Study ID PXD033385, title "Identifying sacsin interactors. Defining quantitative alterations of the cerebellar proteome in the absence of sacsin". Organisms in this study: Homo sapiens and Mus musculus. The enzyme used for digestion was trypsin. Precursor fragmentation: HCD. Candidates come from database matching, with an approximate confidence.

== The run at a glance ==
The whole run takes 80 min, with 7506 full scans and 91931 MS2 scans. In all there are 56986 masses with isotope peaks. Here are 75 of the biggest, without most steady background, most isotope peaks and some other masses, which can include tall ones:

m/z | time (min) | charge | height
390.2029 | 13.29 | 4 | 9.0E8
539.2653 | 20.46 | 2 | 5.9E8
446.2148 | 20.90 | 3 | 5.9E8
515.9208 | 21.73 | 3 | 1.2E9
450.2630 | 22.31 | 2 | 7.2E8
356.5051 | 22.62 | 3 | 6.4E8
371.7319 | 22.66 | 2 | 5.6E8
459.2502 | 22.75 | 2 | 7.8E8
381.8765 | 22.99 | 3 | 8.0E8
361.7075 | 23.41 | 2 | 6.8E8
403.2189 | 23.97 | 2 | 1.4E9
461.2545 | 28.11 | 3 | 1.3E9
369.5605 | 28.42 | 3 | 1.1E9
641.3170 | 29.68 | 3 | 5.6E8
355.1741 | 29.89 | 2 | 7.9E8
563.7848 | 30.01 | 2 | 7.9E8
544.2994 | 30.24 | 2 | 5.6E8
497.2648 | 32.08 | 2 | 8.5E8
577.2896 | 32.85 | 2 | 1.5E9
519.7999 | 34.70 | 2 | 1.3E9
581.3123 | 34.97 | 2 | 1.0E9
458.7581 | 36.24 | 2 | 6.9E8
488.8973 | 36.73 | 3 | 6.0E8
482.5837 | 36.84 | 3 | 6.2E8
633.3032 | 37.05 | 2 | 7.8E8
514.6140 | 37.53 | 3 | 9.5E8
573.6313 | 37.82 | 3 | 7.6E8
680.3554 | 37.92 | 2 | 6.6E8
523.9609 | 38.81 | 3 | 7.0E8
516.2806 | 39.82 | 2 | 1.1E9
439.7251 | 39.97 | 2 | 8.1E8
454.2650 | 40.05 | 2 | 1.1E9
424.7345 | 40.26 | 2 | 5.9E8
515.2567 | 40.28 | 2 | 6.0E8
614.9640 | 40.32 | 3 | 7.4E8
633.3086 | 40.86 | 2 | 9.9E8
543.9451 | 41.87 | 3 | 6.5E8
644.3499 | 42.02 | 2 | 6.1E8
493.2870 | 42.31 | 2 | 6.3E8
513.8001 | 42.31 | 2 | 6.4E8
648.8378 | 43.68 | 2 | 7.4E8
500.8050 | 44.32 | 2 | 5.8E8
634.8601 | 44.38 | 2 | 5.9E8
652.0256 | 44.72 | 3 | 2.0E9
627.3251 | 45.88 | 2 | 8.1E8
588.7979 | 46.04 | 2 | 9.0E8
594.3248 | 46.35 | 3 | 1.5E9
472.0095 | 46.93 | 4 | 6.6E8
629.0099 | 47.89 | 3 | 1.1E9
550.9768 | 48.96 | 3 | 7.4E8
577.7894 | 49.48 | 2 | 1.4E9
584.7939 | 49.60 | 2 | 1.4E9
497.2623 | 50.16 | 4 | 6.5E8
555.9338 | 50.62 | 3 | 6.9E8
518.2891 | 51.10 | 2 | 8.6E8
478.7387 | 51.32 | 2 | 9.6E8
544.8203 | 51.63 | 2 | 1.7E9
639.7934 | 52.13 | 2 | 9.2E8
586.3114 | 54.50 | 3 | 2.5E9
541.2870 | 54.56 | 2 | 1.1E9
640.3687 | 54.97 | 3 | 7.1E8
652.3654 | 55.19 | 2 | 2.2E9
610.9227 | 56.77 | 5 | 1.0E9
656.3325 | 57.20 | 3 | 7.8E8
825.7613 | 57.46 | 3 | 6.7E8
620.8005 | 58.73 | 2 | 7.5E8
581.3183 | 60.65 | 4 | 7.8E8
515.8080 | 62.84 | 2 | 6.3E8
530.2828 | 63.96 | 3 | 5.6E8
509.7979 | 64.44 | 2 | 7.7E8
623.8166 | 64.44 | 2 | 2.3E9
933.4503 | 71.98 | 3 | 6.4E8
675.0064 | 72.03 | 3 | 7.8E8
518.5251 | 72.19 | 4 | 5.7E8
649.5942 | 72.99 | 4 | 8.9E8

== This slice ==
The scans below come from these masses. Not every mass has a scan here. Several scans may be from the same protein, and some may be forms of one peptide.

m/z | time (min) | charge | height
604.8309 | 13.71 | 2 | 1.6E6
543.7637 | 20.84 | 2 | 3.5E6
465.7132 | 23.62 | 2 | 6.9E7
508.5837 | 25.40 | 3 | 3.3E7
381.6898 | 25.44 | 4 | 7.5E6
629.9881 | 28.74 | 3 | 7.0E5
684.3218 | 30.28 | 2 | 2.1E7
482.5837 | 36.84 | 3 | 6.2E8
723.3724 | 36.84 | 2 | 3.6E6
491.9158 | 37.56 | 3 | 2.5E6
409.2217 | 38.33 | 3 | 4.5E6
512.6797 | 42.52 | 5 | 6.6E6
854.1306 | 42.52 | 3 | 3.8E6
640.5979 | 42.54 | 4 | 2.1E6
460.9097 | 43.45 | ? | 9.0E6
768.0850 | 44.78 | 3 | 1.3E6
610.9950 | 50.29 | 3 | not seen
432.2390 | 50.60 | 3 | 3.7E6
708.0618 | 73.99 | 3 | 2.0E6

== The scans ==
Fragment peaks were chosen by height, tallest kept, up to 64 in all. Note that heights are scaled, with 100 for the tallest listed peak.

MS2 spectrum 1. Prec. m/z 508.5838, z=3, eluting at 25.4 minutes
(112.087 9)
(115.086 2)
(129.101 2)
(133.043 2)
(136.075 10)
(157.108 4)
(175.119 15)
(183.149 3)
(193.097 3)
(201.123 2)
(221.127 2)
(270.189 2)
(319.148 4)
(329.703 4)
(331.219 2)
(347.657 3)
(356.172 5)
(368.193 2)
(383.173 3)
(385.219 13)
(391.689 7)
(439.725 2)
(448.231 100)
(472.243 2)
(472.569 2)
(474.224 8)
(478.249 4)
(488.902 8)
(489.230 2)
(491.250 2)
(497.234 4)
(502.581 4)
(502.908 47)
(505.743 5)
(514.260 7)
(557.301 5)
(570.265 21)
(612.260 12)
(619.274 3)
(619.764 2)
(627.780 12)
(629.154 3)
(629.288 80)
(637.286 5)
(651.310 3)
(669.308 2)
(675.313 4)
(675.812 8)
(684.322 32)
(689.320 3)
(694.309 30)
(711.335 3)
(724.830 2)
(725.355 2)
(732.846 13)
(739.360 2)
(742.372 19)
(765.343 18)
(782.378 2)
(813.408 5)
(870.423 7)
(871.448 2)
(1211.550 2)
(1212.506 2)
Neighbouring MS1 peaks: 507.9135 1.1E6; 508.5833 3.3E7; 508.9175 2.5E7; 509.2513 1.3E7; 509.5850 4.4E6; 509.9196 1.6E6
What each peak is:
y1 +R 175.119
y2 +R 331.219
y3 +C(cam) 491.250
y5 +GY 711.335
y5 2+ 356.172
y6 +A 782.378
y6 2+ 391.689
y7 2+ +L 448.231
y8 2+ +D 505.743
y9 2+ +E 570.265
y10 2+ +D 627.780
y11 2+ +L 684.322
b2 +RL 270.189
b3 +D 385.219
b4 +E 514.260
b5 +D 629.288
b6 +L 742.372
b7 +A 813.408
b8 +G 870.423
b11 2+ +YC(cam)R 675.313
y1-H2O 157.108
y3-NH3 474.224
y4-NH3 637.286
y4-NH3 2+ 319.148
y5-NH3 694.309
y5-NH3 2+ 347.657
y6-NH3 765.343
y6-NH3 2+ 383.173
y11-NH3 2+ 675.812
b3-NH3 368.193
b4-NH3 497.234
b5-NH3 612.260
p-H2O 3+ 502.581
p-NH3 3+ 502.908
immonium R-NH3 112.087
immonium C(cam) 133.043
immonium Y 136.075
Call: RLDEDLAGYC(cam)RR [confident]

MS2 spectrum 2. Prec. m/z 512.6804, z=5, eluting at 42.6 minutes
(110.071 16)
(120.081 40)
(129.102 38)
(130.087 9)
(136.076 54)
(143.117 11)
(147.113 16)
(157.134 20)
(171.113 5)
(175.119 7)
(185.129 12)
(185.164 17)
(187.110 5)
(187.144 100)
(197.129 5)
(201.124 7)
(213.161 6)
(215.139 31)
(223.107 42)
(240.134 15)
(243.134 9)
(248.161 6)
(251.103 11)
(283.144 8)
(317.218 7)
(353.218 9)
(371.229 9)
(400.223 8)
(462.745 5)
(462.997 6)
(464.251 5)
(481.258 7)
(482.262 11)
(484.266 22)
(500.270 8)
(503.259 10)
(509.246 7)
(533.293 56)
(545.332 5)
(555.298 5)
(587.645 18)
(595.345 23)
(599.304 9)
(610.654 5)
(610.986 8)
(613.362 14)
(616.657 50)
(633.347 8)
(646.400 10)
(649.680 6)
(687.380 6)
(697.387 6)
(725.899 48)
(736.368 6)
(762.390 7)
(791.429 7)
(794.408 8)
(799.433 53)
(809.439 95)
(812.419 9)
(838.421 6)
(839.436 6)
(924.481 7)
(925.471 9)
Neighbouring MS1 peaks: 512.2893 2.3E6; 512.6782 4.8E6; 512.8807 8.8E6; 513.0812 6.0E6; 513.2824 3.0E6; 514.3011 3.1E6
What each peak is:
y1 +K 147.113
y2 +T 248.161
y4 +C(cam)T 509.246
y11 2+ 633.347
y12 2+ +K 697.387
y14 2+ +FG 799.433
y14 3+ 533.293
y15 3+ +Y 587.645
y16 2+ +S 924.481
y16 3+ 616.657
y17 3+ +V 649.680
y18 3+ +L 687.380
b3 +EKL 371.229
b4 +E 500.270
b5 +L 613.362
b9 2+ 555.298
b12 2+ +GKR 725.899
b12 3+ 484.266
y1-H2O 129.102
y1-NH3 130.087
b2-H2O 240.134
b3-H2O 353.218
b4-H2O 482.262
b5-H2O 595.345
internal LV-CO 185.164
internal LV 213.161
internal LE-CO 215.139
internal SY-CO 223.107
internal LE 243.134
internal SY 251.103
immonium H 110.071
immonium F 120.081
immonium Y 136.076
Call: EKLELVSYFGKRPPGVLHC(cam)TTK [confident]

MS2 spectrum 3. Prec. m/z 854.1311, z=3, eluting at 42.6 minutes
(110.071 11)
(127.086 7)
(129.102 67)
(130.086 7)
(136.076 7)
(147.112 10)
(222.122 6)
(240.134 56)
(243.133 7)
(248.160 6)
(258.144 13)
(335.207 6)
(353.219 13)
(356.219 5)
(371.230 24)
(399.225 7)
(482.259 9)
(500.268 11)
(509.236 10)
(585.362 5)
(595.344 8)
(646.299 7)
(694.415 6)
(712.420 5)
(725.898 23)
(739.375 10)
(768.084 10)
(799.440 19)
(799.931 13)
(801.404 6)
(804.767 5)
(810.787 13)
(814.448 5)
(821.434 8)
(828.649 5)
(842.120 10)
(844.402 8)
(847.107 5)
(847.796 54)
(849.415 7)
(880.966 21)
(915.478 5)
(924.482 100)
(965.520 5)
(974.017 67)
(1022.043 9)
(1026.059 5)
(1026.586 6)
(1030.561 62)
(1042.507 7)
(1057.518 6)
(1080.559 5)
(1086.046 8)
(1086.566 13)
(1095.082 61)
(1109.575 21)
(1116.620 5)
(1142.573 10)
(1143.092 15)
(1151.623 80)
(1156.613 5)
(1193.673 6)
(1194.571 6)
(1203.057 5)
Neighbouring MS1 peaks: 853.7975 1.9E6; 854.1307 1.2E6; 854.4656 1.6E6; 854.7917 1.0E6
What each peak is:
y1 +K 147.112
y2 +T 248.160
y4 +C(cam)T 509.236
y5 +H 646.299
y8 +GVL 915.478
y14 2+ 799.440
y15 2+ +Y 880.966
y16 2+ +S 924.482
y17 2+ +V 974.017
y18 2+ +L 1030.561
y19 2+ +E 1095.082
y20 2+ +L 1151.623
y20 3+ 768.084
b2 +EK 258.144
b3 +L 371.230
b4 +E 500.268
b6 +LV 712.420
b9 +SYF 1109.575
b12 2+ +GKR 725.898
b18 2+ 1026.059
b20 2+ +C(cam)T 1156.613
y1-H2O 129.102
y1-NH3 130.086
y17-NH3 2+ 965.520
y18-NH3 2+ 1022.043
y19-NH3 2+ 1086.566
y20-NH3 2+ 1143.092
b2-H2O 240.134
b3-H2O 353.219
b4-H2O 482.259
b5-H2O 595.344
b6-H2O 694.415
b14-NH3 2+ 814.448
p-H2O 3+ 847.796
internal LE 243.133
internal LEL 356.219
immonium H 110.071
immonium Y 136.076
Call: EKLELVSYFGKRPPGVLHC(cam)TTK isolated at M+1 [confident]

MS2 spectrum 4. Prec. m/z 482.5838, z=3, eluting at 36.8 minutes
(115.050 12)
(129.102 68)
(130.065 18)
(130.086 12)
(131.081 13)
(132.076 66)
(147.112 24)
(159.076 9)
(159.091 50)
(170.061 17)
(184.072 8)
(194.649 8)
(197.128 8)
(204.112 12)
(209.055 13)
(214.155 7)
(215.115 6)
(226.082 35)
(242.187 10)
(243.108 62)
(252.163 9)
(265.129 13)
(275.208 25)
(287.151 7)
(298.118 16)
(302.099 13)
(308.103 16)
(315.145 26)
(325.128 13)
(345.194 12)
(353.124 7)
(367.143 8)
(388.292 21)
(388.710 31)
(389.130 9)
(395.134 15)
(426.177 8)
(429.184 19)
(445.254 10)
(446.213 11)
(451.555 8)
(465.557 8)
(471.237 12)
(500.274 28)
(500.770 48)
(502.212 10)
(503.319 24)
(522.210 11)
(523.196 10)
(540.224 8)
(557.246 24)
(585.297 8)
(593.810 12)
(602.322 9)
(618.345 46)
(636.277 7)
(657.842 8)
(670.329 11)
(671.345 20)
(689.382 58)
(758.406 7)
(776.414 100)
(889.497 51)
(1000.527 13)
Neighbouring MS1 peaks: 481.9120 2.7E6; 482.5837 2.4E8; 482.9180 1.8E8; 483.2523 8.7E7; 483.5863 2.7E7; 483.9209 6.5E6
What each peak is:
y1 +K 147.112
y2 +K 275.208
y3 +L 388.292
y3 2+ 194.649
y4 +D 503.319
y4 2+ 252.163
y5 +D 618.345
y6 +A 689.382
y6 2+ 345.194
y7 +S 776.414
y7 2+ 388.710
y8 +L 889.497
y8 2+ 445.254
y10 2+ +WQ 602.322
b2 +NQ 243.108
b3 +W 429.184
b4 +Q 557.246
b5 +L 670.329
y1-H2O 129.102
y1-NH3 130.086
y7-H2O 758.406
y9-NH3 1000.527
y9-H2O 2+ 500.274
y9-NH3 2+ 500.770
y10-NH3 2+ 593.810
y11-NH3 2+ 657.842
b2-NH3 226.082
b4-NH3 540.224
a2 215.115
internal SA-CO 131.081
internal SA 159.076
internal LK 242.187
internal QW-CO 287.151
internal ADD 302.099
internal QW 315.145
internal SADD 389.130
immonium W 159.091
Call: NQWQLSADDLKK [confident]

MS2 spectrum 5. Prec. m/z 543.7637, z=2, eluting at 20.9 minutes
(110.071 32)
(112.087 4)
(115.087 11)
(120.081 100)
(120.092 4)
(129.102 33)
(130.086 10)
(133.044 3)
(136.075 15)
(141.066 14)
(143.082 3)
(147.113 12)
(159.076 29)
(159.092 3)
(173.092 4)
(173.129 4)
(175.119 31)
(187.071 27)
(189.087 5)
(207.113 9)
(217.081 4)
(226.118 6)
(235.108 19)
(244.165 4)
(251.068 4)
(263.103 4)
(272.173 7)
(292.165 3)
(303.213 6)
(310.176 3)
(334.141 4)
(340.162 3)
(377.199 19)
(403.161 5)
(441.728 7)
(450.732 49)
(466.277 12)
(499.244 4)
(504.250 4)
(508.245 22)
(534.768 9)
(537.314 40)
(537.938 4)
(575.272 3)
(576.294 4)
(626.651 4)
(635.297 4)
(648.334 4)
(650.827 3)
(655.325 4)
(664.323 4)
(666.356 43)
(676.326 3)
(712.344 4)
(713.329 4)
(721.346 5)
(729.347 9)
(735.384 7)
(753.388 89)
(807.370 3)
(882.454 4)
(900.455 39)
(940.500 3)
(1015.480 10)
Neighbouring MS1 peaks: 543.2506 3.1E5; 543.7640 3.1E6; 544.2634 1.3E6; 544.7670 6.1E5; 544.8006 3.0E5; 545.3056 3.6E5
What each peak is:
y1 +R 175.119
y2 +K 303.213
y3 +Y 466.277
y4 +A 537.314
y5 +E 666.356
y6 +S 753.388
y6 2+ 377.199
y7 +F 900.455
y7 2+ 450.732
y8 +D 1015.480
y8 2+ 508.245
b2 +AD 187.071
b3 +F 334.141
y6-H2O 735.384
y7-H2O 882.454
y7-H2O 2+ 441.728
y8-H2O 2+ 499.244
b4-H2O 403.161
a2 159.076
internal SE-CO 189.087
internal FS-CO 207.113
internal SE 217.081
internal FS 235.108
internal DF 263.103
internal YK 292.165
immonium R-NH3 112.087
immonium F 120.081
immonium Y 136.075
Call: ADFSEAYKR [confident]

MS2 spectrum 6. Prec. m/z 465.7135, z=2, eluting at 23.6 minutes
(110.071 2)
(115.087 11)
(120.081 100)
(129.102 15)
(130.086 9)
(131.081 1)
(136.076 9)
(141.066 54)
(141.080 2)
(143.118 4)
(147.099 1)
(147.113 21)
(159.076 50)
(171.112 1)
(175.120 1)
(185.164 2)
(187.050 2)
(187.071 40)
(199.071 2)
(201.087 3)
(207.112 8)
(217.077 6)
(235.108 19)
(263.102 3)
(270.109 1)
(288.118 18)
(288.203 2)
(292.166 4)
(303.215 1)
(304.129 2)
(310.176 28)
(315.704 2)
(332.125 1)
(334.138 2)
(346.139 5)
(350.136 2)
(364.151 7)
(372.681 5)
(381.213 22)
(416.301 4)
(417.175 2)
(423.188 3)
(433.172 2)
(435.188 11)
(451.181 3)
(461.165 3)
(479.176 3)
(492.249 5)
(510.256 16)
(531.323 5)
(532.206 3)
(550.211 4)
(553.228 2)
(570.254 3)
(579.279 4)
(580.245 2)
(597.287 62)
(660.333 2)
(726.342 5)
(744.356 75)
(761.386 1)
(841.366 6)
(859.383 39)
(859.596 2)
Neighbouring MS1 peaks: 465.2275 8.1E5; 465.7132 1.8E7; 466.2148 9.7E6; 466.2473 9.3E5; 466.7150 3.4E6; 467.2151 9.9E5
Against scan 5, the neutral mass is about 156.10 Da lighter. Recurring here: scan 5's b2 and b3. Moved by the same mass: that scan's y2 to 147.113 (y1 here), y3 to 310.176 (y2 here), y4 to 381.213 (y3 here), y5 to 510.256 (y4 here), y6 to 597.287 (y5 here).
What each peak is:
y1 +K 147.113
y2 +Y 310.176
y3 +A 381.213
y4 +E 510.256
y5 +S 597.287
y6 +F 744.356
y6 2+ 372.681
y7 +D 859.383
b2 +AD 187.071
b3 +F 334.138
b5 +SE 550.211
y1-H2O 129.102
y1-NH3 130.086
y2-H2O 292.166
y4-H2O 492.249
y5-H2O 579.279
y6-H2O 726.342
y7-H2O 841.366
b5-H2O 532.206
a2 159.076
internal EA 201.087
internal FS-CO 207.112
internal FS 235.108
internal DF 263.102
internal SEA-H2O 270.109
internal SEA 288.118
internal DFS-H2O 332.125
internal FSE-H2O 346.139
internal DFS 350.136
internal FSE 364.151
internal FSEA 435.188
internal SEAY 451.181
internal DFSE 479.176
immonium F 120.081
immonium Y 136.076
Call: ADFSEAYK [confident]

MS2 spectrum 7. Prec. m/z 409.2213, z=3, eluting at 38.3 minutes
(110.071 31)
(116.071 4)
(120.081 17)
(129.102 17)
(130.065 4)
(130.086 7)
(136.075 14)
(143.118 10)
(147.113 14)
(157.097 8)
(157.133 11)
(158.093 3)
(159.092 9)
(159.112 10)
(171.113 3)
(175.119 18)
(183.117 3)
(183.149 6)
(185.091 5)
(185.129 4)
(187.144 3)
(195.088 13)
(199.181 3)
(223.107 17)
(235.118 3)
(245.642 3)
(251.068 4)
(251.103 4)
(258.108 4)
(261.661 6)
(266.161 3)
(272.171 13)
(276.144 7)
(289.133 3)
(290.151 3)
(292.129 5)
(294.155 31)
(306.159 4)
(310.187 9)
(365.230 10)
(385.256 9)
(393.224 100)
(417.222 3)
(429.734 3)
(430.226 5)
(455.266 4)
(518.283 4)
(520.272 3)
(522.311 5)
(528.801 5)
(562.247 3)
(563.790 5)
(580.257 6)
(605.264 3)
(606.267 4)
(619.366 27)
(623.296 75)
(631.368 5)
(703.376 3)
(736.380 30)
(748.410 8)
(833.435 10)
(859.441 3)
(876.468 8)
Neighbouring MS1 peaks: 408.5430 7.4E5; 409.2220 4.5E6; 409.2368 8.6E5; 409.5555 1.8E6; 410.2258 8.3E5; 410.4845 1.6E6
What each peak is:
y1 +R 175.119
y2 +M 306.159
y3 2+ +Y 235.118
y5 +AT(-h2o) 623.296
y6 +L 736.380
y7 +P 833.435
y7 2+ 417.222
b2 +HG 195.088
b3 +V 294.155
b4 +V 393.224
b5 2+ +P 245.642
y1-NH3 158.093
y2-NH3 289.133
y5-NH3 606.267
b3-H2O 276.144
a3 266.161
a4 365.230
internal GV-CO 129.102
internal GV 157.097
internal LA-CO 157.133
internal LA 185.129
immonium H 110.071
immonium Y 136.075
Call: HGVVPLAT(-h2o)YMR [probable]

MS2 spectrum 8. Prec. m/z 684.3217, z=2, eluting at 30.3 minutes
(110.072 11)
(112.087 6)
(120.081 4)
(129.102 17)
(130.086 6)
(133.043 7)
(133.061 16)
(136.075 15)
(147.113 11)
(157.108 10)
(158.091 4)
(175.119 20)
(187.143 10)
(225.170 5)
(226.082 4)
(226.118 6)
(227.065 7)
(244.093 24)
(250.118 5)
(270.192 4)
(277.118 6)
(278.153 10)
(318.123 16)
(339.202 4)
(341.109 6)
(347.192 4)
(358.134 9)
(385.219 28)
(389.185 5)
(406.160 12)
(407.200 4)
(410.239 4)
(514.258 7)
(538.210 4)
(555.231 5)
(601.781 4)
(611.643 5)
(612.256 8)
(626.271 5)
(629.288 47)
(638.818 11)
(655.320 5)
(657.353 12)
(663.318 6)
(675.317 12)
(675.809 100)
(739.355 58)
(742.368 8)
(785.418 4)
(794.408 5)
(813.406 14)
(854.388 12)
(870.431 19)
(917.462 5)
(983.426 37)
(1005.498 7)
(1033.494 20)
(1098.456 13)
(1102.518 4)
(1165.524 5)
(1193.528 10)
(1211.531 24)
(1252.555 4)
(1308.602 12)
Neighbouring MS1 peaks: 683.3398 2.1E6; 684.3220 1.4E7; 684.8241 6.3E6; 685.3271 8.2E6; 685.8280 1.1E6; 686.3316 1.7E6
Compared with scan 1, the neutral mass is about 156.10 Da lighter. Shared peaks include scan 1's b2, b3, b4, b5, b6, b7, b8 and y1. Shifted by that mass: that scan's y5 to 555.231 (y4 here), y6 to 626.271 (y5 here).
What each peak is:
y1 +R 175.119
y4 +GYC(cam) 555.231
y5 +A 626.271
y6 +L 739.355
y7 +D 854.388
y8 +E 983.426
y9 +D 1098.456
y10 +L 1211.531
b2 +RL 270.192
b3 +D 385.219
b4 +E 514.258
b5 +D 629.288
b6 +L 742.368
b7 +A 813.406
b8 +G 870.431
b9 +Y 1033.494
b10 +C(cam) 1193.528
y1-H2O 157.108
y1-NH3 158.091
y2-NH3 318.123
y4-NH3 538.210
b5-NH3 612.256
a7 785.418
a9 1005.498
a10 1165.524
p-H2O 2+ 675.317
p-NH3 2+ 675.809
immonium R-NH3 112.087
immonium C(cam) 133.043
immonium Y 136.075
Call: RLDEDLAGYC(cam)R [confident]

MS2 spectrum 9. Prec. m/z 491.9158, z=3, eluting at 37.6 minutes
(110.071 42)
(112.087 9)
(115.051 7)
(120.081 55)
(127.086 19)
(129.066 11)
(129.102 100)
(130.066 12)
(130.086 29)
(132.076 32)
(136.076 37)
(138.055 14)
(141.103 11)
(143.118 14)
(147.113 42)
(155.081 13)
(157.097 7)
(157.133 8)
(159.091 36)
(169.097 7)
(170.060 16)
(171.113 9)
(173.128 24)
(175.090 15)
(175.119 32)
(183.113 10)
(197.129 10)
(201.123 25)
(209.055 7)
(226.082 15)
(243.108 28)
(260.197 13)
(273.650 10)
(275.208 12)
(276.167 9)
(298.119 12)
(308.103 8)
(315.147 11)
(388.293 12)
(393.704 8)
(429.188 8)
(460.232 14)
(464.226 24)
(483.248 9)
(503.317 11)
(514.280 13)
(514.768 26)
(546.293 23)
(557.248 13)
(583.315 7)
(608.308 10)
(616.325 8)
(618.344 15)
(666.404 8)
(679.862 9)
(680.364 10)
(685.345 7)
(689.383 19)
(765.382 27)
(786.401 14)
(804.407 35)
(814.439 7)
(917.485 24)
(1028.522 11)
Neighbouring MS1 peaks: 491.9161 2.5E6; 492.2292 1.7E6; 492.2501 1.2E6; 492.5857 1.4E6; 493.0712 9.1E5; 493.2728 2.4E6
Relative to scan 4, the neutral mass is about 28.00 Da heavier. The peaks in common include scan 4's b3, b4, y1, y2, y3, y4, y5 and y6. Moved by the same mass, divided by the ion's charge: scan 4's y7 to 804.407, y8 to 917.485, y10 2+ to 616.325.
What each peak is:
y1 +K 147.113
y2 +K 275.208
y3 +L 388.293
y4 +D 503.317
y5 +D 618.344
y6 +A 689.383
y7 +S(fo) 804.407
y8 +L 917.485
y10 2+ +WQ 616.325
b2 +NQ 243.108
b3 +W 429.188
b4 +Q 557.248
y1-H2O 129.102
y1-NH3 130.086
y7-H2O 786.401
y7-H2O 2+ 393.704
y9-NH3 1028.522
y9-H2O 2+ 514.280
y9-NH3 2+ 514.768
b2-NH3 226.082
immonium W 159.091
Call: NQWQLS(fo)ADDLKK [probable]

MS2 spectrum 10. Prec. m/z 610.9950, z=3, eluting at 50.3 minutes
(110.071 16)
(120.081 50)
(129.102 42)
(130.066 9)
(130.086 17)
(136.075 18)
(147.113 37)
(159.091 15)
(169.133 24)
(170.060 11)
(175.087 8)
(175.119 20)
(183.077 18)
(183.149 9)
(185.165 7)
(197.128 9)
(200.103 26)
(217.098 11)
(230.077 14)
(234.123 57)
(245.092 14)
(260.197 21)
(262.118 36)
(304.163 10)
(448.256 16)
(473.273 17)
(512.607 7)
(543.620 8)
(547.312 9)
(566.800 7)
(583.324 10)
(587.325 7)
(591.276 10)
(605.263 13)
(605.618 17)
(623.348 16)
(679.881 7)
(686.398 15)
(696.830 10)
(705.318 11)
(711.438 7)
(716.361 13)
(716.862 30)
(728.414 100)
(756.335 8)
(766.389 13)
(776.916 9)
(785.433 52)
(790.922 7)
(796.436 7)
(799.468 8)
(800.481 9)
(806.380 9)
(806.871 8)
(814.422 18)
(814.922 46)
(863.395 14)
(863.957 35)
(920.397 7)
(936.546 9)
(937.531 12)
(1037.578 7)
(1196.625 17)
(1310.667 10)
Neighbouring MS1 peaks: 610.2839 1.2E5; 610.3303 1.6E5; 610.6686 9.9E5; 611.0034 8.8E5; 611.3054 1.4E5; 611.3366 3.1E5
What each peak is:
y1 +K 147.113
y2 +L 260.197
y5 +TGE 547.312
y10 2+ 566.800
y11 2+ +I 623.348
y12 2+ +I 679.881
y13 2+ +P 728.414
y14 2+ +N 785.433
b2 +NF 262.118
y1-H2O 129.102
y1-NH3 130.086
y14-NH3 2+ 776.916
b2-NH3 245.092
a2 234.123
immonium F 120.081
Call: NFNPIISRNDITGELK [confident]

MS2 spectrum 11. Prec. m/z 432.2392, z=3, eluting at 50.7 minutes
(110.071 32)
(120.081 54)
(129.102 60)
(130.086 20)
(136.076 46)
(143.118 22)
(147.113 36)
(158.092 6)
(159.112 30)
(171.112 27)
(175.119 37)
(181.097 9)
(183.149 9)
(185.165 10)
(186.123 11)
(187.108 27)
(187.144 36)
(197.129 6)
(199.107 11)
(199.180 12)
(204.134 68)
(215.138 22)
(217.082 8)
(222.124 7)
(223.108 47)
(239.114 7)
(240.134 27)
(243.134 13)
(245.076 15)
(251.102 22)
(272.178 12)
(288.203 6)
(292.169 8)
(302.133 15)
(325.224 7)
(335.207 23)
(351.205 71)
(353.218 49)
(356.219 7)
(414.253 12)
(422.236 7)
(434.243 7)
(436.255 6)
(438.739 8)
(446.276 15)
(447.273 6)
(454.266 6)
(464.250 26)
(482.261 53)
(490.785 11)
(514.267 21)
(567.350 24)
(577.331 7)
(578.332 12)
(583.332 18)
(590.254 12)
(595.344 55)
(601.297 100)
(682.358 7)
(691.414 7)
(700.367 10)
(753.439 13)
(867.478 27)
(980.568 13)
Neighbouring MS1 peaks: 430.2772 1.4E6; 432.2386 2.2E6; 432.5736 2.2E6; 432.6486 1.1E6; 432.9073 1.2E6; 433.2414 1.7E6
What each peak is:
y1 +K 147.113
y2 +G 204.134
y3 +F 351.205
y4 +Y 514.267
y5 +S 601.297
y6 +V 700.367
b2 +E(-h2o)K 240.134
b3 +L 353.218
b4 +E 482.261
b5 +L 595.344
y1-H2O 129.102
y1-NH3 130.086
y2-H2O 186.123
y2-NH3 187.108
y6-H2O 682.358
y10-H2O 2+ 583.332
b2-H2O 222.124
b2-NH3 223.108
b3-H2O 335.207
b4-H2O 464.250
b5-H2O 577.331
a3 325.224
a4 454.266
a5 567.350
internal LE-CO 215.138
internal LE 243.134
internal SY 251.102
internal LEL 356.219
immonium F 120.081
immonium Y 136.076
Call: E(-h2o)KLELVSYFGK [probable]

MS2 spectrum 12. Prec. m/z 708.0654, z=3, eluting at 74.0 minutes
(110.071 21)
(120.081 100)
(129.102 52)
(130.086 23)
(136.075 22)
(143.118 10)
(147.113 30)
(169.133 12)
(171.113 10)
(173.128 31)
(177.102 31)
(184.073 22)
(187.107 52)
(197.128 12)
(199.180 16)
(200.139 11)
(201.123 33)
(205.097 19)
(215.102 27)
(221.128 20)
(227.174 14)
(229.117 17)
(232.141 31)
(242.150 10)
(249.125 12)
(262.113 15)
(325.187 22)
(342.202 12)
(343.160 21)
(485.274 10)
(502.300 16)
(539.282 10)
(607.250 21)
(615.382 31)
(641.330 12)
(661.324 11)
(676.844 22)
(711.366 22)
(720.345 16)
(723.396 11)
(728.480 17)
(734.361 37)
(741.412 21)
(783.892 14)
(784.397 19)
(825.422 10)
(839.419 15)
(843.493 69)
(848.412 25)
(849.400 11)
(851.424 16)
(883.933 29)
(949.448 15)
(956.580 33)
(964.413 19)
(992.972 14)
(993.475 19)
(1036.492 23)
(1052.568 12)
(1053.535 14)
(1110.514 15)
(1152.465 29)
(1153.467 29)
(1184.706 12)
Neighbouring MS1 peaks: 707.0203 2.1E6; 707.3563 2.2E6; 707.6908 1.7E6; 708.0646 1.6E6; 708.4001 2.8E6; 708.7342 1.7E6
What each peak is:
y1 +K 147.113
y4 +QQV 502.300
y5 +L 615.382
y6 +I 728.480
y7 +D 843.493
y8 +L 956.580
y10 +DL 1184.706
b2 +DV 215.102
b3 +Q 343.160
b5 +PV 539.282
b8 +QTG 825.422
b10 +LD 1053.535
y1-H2O 129.102
y1-NH3 130.086
y4-NH3 485.274
b10-NH3 1036.492
a2 187.107
internal VQP 325.187
internal LDL 342.202
Call: DVQPVQTGLDLLDILQQVK [confident]

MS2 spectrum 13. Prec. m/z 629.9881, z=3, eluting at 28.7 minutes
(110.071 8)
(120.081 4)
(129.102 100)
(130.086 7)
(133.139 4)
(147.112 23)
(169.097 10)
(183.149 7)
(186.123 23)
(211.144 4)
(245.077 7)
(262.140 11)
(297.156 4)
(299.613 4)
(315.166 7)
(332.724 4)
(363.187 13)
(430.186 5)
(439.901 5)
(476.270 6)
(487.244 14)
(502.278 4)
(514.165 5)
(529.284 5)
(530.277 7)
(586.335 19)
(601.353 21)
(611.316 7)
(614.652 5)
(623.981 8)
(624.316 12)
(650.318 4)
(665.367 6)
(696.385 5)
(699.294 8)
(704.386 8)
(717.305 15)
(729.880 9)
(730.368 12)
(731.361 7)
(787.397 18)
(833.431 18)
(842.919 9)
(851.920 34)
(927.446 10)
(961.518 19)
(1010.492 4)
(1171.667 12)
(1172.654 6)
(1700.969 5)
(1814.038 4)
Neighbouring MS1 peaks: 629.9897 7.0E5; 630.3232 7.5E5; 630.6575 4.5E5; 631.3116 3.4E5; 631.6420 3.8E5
What each peak is:
y1 +K 147.112
y2 +D 262.140
y3 +T 363.187
y4 +I 476.270
y6 +DI 704.386
y7 +E 833.431
y8 +K 961.518
y10 +PI 1171.667
y10 2+ 586.335
y12 2+ +GT 665.367
y13 2+ +E 729.880
y14 2+ +D 787.397
y15 2+ +E 851.920
b2 +GK 186.123
b3 +E 315.166
b4 +D 430.186
b7 +EGT 717.305
b9 +PI 927.446
b12 2+ +KED 650.318
y1-H2O 129.102
y1-NH3 130.086
y9-NH3 2+ 529.284
y15-H2O 2+ 842.919
b2-NH3 169.097
b3-H2O 297.156
b7-H2O 699.294
p-H2O 3+ 623.981
p-NH3 3+ 624.316
internal PI-CO 183.149
internal PI 211.144
internal ED 245.077
Call: GKEDEGTPIKEDIITDK [confident]

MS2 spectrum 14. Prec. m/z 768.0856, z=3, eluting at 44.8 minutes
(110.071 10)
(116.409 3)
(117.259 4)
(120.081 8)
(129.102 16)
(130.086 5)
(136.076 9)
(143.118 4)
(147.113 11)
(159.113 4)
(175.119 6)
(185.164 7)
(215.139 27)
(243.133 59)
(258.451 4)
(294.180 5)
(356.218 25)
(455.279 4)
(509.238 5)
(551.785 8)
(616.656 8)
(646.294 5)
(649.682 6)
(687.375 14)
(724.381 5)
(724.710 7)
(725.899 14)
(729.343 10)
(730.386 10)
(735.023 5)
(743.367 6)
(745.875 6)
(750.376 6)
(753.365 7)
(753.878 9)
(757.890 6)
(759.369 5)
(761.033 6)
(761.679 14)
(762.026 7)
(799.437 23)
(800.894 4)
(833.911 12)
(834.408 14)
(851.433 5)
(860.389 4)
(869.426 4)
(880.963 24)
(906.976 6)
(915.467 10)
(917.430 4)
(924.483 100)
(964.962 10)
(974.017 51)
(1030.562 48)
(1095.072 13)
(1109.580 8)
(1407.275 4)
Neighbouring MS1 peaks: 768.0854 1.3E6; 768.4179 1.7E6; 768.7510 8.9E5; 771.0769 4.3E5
Compared with scan 2, this peptide measures about 257.13 Da lighter. Shared peaks include scan 2's y1, y4, y14 2+, y16 2+ and y17 3+. Moved by the same mass: that scan's b4 to 243.133 (b2 here).
What each peak is:
y1 +K 147.113
y4 +C(cam)TT 509.238
y5 +H 646.294
y6 +L 759.369
y8 +GV 915.467
y10 +PP 1109.580
y13 2+ +GKR 725.899
y14 2+ +F 799.437
y15 2+ +Y 880.963
y16 2+ +S 924.483
y17 2+ +V 974.017
y17 3+ 649.682
y18 2+ +L 1030.562
y19 2+ +E 1095.072
y19 3+ 730.386
b2 +LE 243.133
b3 +L 356.218
b4 +V 455.279
y1-H2O 129.102
y1-NH3 130.086
b6-H2O 687.375
a2 215.139
immonium H 110.071
immonium F 120.081
immonium Y 136.076
Call: LELVSYFGKRPPGVLHC(cam)TTK [confident]

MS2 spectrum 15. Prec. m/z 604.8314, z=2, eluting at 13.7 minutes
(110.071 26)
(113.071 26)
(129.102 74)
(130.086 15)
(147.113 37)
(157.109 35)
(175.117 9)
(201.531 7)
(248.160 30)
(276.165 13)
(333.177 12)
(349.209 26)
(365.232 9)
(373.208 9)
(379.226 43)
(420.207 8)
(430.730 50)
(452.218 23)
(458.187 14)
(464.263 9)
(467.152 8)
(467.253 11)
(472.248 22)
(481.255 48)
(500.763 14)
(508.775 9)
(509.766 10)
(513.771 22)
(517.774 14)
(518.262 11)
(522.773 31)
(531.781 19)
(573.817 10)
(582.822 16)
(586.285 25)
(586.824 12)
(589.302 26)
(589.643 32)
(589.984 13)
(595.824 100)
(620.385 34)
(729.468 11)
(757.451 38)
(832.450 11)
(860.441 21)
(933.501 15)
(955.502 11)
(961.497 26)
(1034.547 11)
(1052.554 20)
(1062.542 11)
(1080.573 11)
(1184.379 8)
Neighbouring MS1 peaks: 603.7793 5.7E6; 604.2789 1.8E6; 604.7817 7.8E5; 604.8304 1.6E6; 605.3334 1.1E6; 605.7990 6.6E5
What each peak is:
y1 +K 147.113
y2 +T 248.160
y3 +T 349.209
y4 +C 452.218
y9 955.502
y10 +P 1052.554
b6 620.385
b7 +H 757.451
b7 2+ 379.226
b8 +C 860.441
b8 2+ 430.730
b9 +T 961.497
b9 2+ 481.255
b10 +T 1062.542
b10 2+ 531.781
y1-H2O 129.102
y1-NH3 130.086
y10-H2O 1034.547
y10-H2O 2+ 517.774
y10-NH3 2+ 518.262
b9-H2O 2+ 472.248
b10-H2O 2+ 522.773
a9 933.501
p-H2O 2+ 595.824
immonium H 110.071
Call: RPPGVLHCTTK [confident]

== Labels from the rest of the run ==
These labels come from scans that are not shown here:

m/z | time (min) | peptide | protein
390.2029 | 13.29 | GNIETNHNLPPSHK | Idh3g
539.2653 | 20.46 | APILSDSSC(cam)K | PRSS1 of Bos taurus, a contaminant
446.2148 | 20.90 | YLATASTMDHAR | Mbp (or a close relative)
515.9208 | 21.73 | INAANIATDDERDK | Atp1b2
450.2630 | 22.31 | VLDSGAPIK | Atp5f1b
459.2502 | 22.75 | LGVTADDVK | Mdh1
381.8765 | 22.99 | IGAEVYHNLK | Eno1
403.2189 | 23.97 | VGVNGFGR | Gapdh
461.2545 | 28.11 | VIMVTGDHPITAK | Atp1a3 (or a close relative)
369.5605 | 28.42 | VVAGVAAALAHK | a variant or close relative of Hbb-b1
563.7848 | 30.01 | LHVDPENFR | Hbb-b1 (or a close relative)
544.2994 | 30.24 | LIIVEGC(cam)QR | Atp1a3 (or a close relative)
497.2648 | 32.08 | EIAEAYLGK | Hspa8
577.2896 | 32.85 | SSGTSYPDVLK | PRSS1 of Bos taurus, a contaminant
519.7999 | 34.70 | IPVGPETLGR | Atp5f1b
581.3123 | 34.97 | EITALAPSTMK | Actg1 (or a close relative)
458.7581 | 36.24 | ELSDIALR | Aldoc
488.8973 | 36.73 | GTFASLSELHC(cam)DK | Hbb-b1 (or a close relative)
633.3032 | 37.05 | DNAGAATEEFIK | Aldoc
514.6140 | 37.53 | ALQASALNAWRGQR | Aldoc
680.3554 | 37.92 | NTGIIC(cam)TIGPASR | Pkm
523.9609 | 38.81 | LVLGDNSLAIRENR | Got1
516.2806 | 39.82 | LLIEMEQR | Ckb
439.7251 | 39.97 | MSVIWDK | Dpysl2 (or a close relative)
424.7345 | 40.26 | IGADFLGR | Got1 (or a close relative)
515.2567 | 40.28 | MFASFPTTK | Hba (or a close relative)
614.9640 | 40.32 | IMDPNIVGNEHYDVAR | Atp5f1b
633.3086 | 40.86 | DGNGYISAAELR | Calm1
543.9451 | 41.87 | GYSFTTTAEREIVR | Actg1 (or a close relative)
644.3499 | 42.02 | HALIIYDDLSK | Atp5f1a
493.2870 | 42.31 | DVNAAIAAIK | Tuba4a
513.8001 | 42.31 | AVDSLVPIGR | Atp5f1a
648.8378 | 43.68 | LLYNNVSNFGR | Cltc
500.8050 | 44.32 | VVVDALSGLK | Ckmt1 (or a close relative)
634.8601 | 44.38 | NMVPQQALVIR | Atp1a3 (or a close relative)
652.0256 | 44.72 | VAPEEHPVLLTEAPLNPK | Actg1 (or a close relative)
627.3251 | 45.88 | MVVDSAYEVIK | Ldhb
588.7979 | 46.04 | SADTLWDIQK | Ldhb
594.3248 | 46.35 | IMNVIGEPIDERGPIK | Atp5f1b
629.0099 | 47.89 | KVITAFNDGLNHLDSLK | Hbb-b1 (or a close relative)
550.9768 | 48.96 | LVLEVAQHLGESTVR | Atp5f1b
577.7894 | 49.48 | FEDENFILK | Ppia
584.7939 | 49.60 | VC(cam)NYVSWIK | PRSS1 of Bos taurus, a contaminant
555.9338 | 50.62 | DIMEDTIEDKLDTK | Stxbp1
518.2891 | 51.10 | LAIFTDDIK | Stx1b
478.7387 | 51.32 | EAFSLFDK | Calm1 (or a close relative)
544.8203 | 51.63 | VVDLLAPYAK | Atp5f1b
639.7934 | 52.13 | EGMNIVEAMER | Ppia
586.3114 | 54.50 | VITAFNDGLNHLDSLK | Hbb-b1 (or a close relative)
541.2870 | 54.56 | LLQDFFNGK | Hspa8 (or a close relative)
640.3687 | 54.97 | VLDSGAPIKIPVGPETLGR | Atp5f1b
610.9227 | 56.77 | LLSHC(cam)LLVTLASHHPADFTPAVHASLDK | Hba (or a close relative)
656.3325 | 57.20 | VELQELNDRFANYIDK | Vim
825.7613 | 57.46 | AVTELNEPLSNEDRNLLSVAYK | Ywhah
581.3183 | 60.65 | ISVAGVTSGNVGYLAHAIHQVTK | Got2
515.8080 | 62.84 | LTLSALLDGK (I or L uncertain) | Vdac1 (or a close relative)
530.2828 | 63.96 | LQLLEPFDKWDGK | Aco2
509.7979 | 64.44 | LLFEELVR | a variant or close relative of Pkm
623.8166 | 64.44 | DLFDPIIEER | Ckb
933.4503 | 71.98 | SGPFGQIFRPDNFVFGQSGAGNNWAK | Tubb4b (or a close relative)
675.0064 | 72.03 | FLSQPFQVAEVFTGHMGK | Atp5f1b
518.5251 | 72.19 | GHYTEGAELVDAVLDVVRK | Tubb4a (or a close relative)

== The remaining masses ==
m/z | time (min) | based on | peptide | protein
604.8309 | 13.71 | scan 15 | RPPGVLHCTTK | Cnp
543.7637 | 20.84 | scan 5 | ADFSEAYKR | Cnp
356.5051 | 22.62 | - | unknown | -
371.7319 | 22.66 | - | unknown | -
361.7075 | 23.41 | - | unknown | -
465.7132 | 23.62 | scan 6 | ADFSEAYK | Cnp
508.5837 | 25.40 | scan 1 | RLDEDLAGYC(cam)RR | Cnp
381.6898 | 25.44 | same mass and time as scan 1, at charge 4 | RLDEDLAGYC(cam)RR | Cnp
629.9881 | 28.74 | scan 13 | GKEDEGTPIKEDIITDK | Scn2a
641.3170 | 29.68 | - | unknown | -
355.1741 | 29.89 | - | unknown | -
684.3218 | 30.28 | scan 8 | RLDEDLAGYC(cam)R | Cnp
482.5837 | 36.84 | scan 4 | NQWQLSADDLKK | Cnp
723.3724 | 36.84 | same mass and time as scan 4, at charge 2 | NQWQLSADDLKK | Cnp
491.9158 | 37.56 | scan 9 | NQWQLS(fo)ADDLKK | Cnp
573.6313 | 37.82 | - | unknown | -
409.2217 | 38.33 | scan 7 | HGVVPLAT(-h2o)YMR | Rpl21
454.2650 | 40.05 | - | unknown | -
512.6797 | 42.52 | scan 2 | EKLELVSYFGKRPPGVLHC(cam)TTK | Cnp
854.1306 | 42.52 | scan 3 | EKLELVSYFGKRPPGVLHC(cam)TTK isolated at M+1 | Cnp
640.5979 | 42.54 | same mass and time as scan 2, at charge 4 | EKLELVSYFGKRPPGVLHC(cam)TTK | Cnp
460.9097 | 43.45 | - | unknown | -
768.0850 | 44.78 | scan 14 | LELVSYFGKRPPGVLHC(cam)TTK | Cnp
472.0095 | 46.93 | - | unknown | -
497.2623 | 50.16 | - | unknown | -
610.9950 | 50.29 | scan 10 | NFNPIISRNDITGELK | Nqo1
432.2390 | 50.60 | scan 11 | E(-h2o)KLELVSYFGK | Cnp
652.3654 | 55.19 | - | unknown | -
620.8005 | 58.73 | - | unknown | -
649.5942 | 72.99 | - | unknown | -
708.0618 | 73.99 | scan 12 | DVQPVQTGLDLLDILQQVK | Cnp

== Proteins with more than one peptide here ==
- Scans 1, 2, 3, 4, 5, 6, 8, 9, 11, 12, 14 and 15: 10 peptides of 2',3'-cyclic-nucleotide 3'-phosphodiesterase (Cnp, P16330). These scans cover residues 94-113, 164-175, 233-254 and 337-355 of its 420 residues.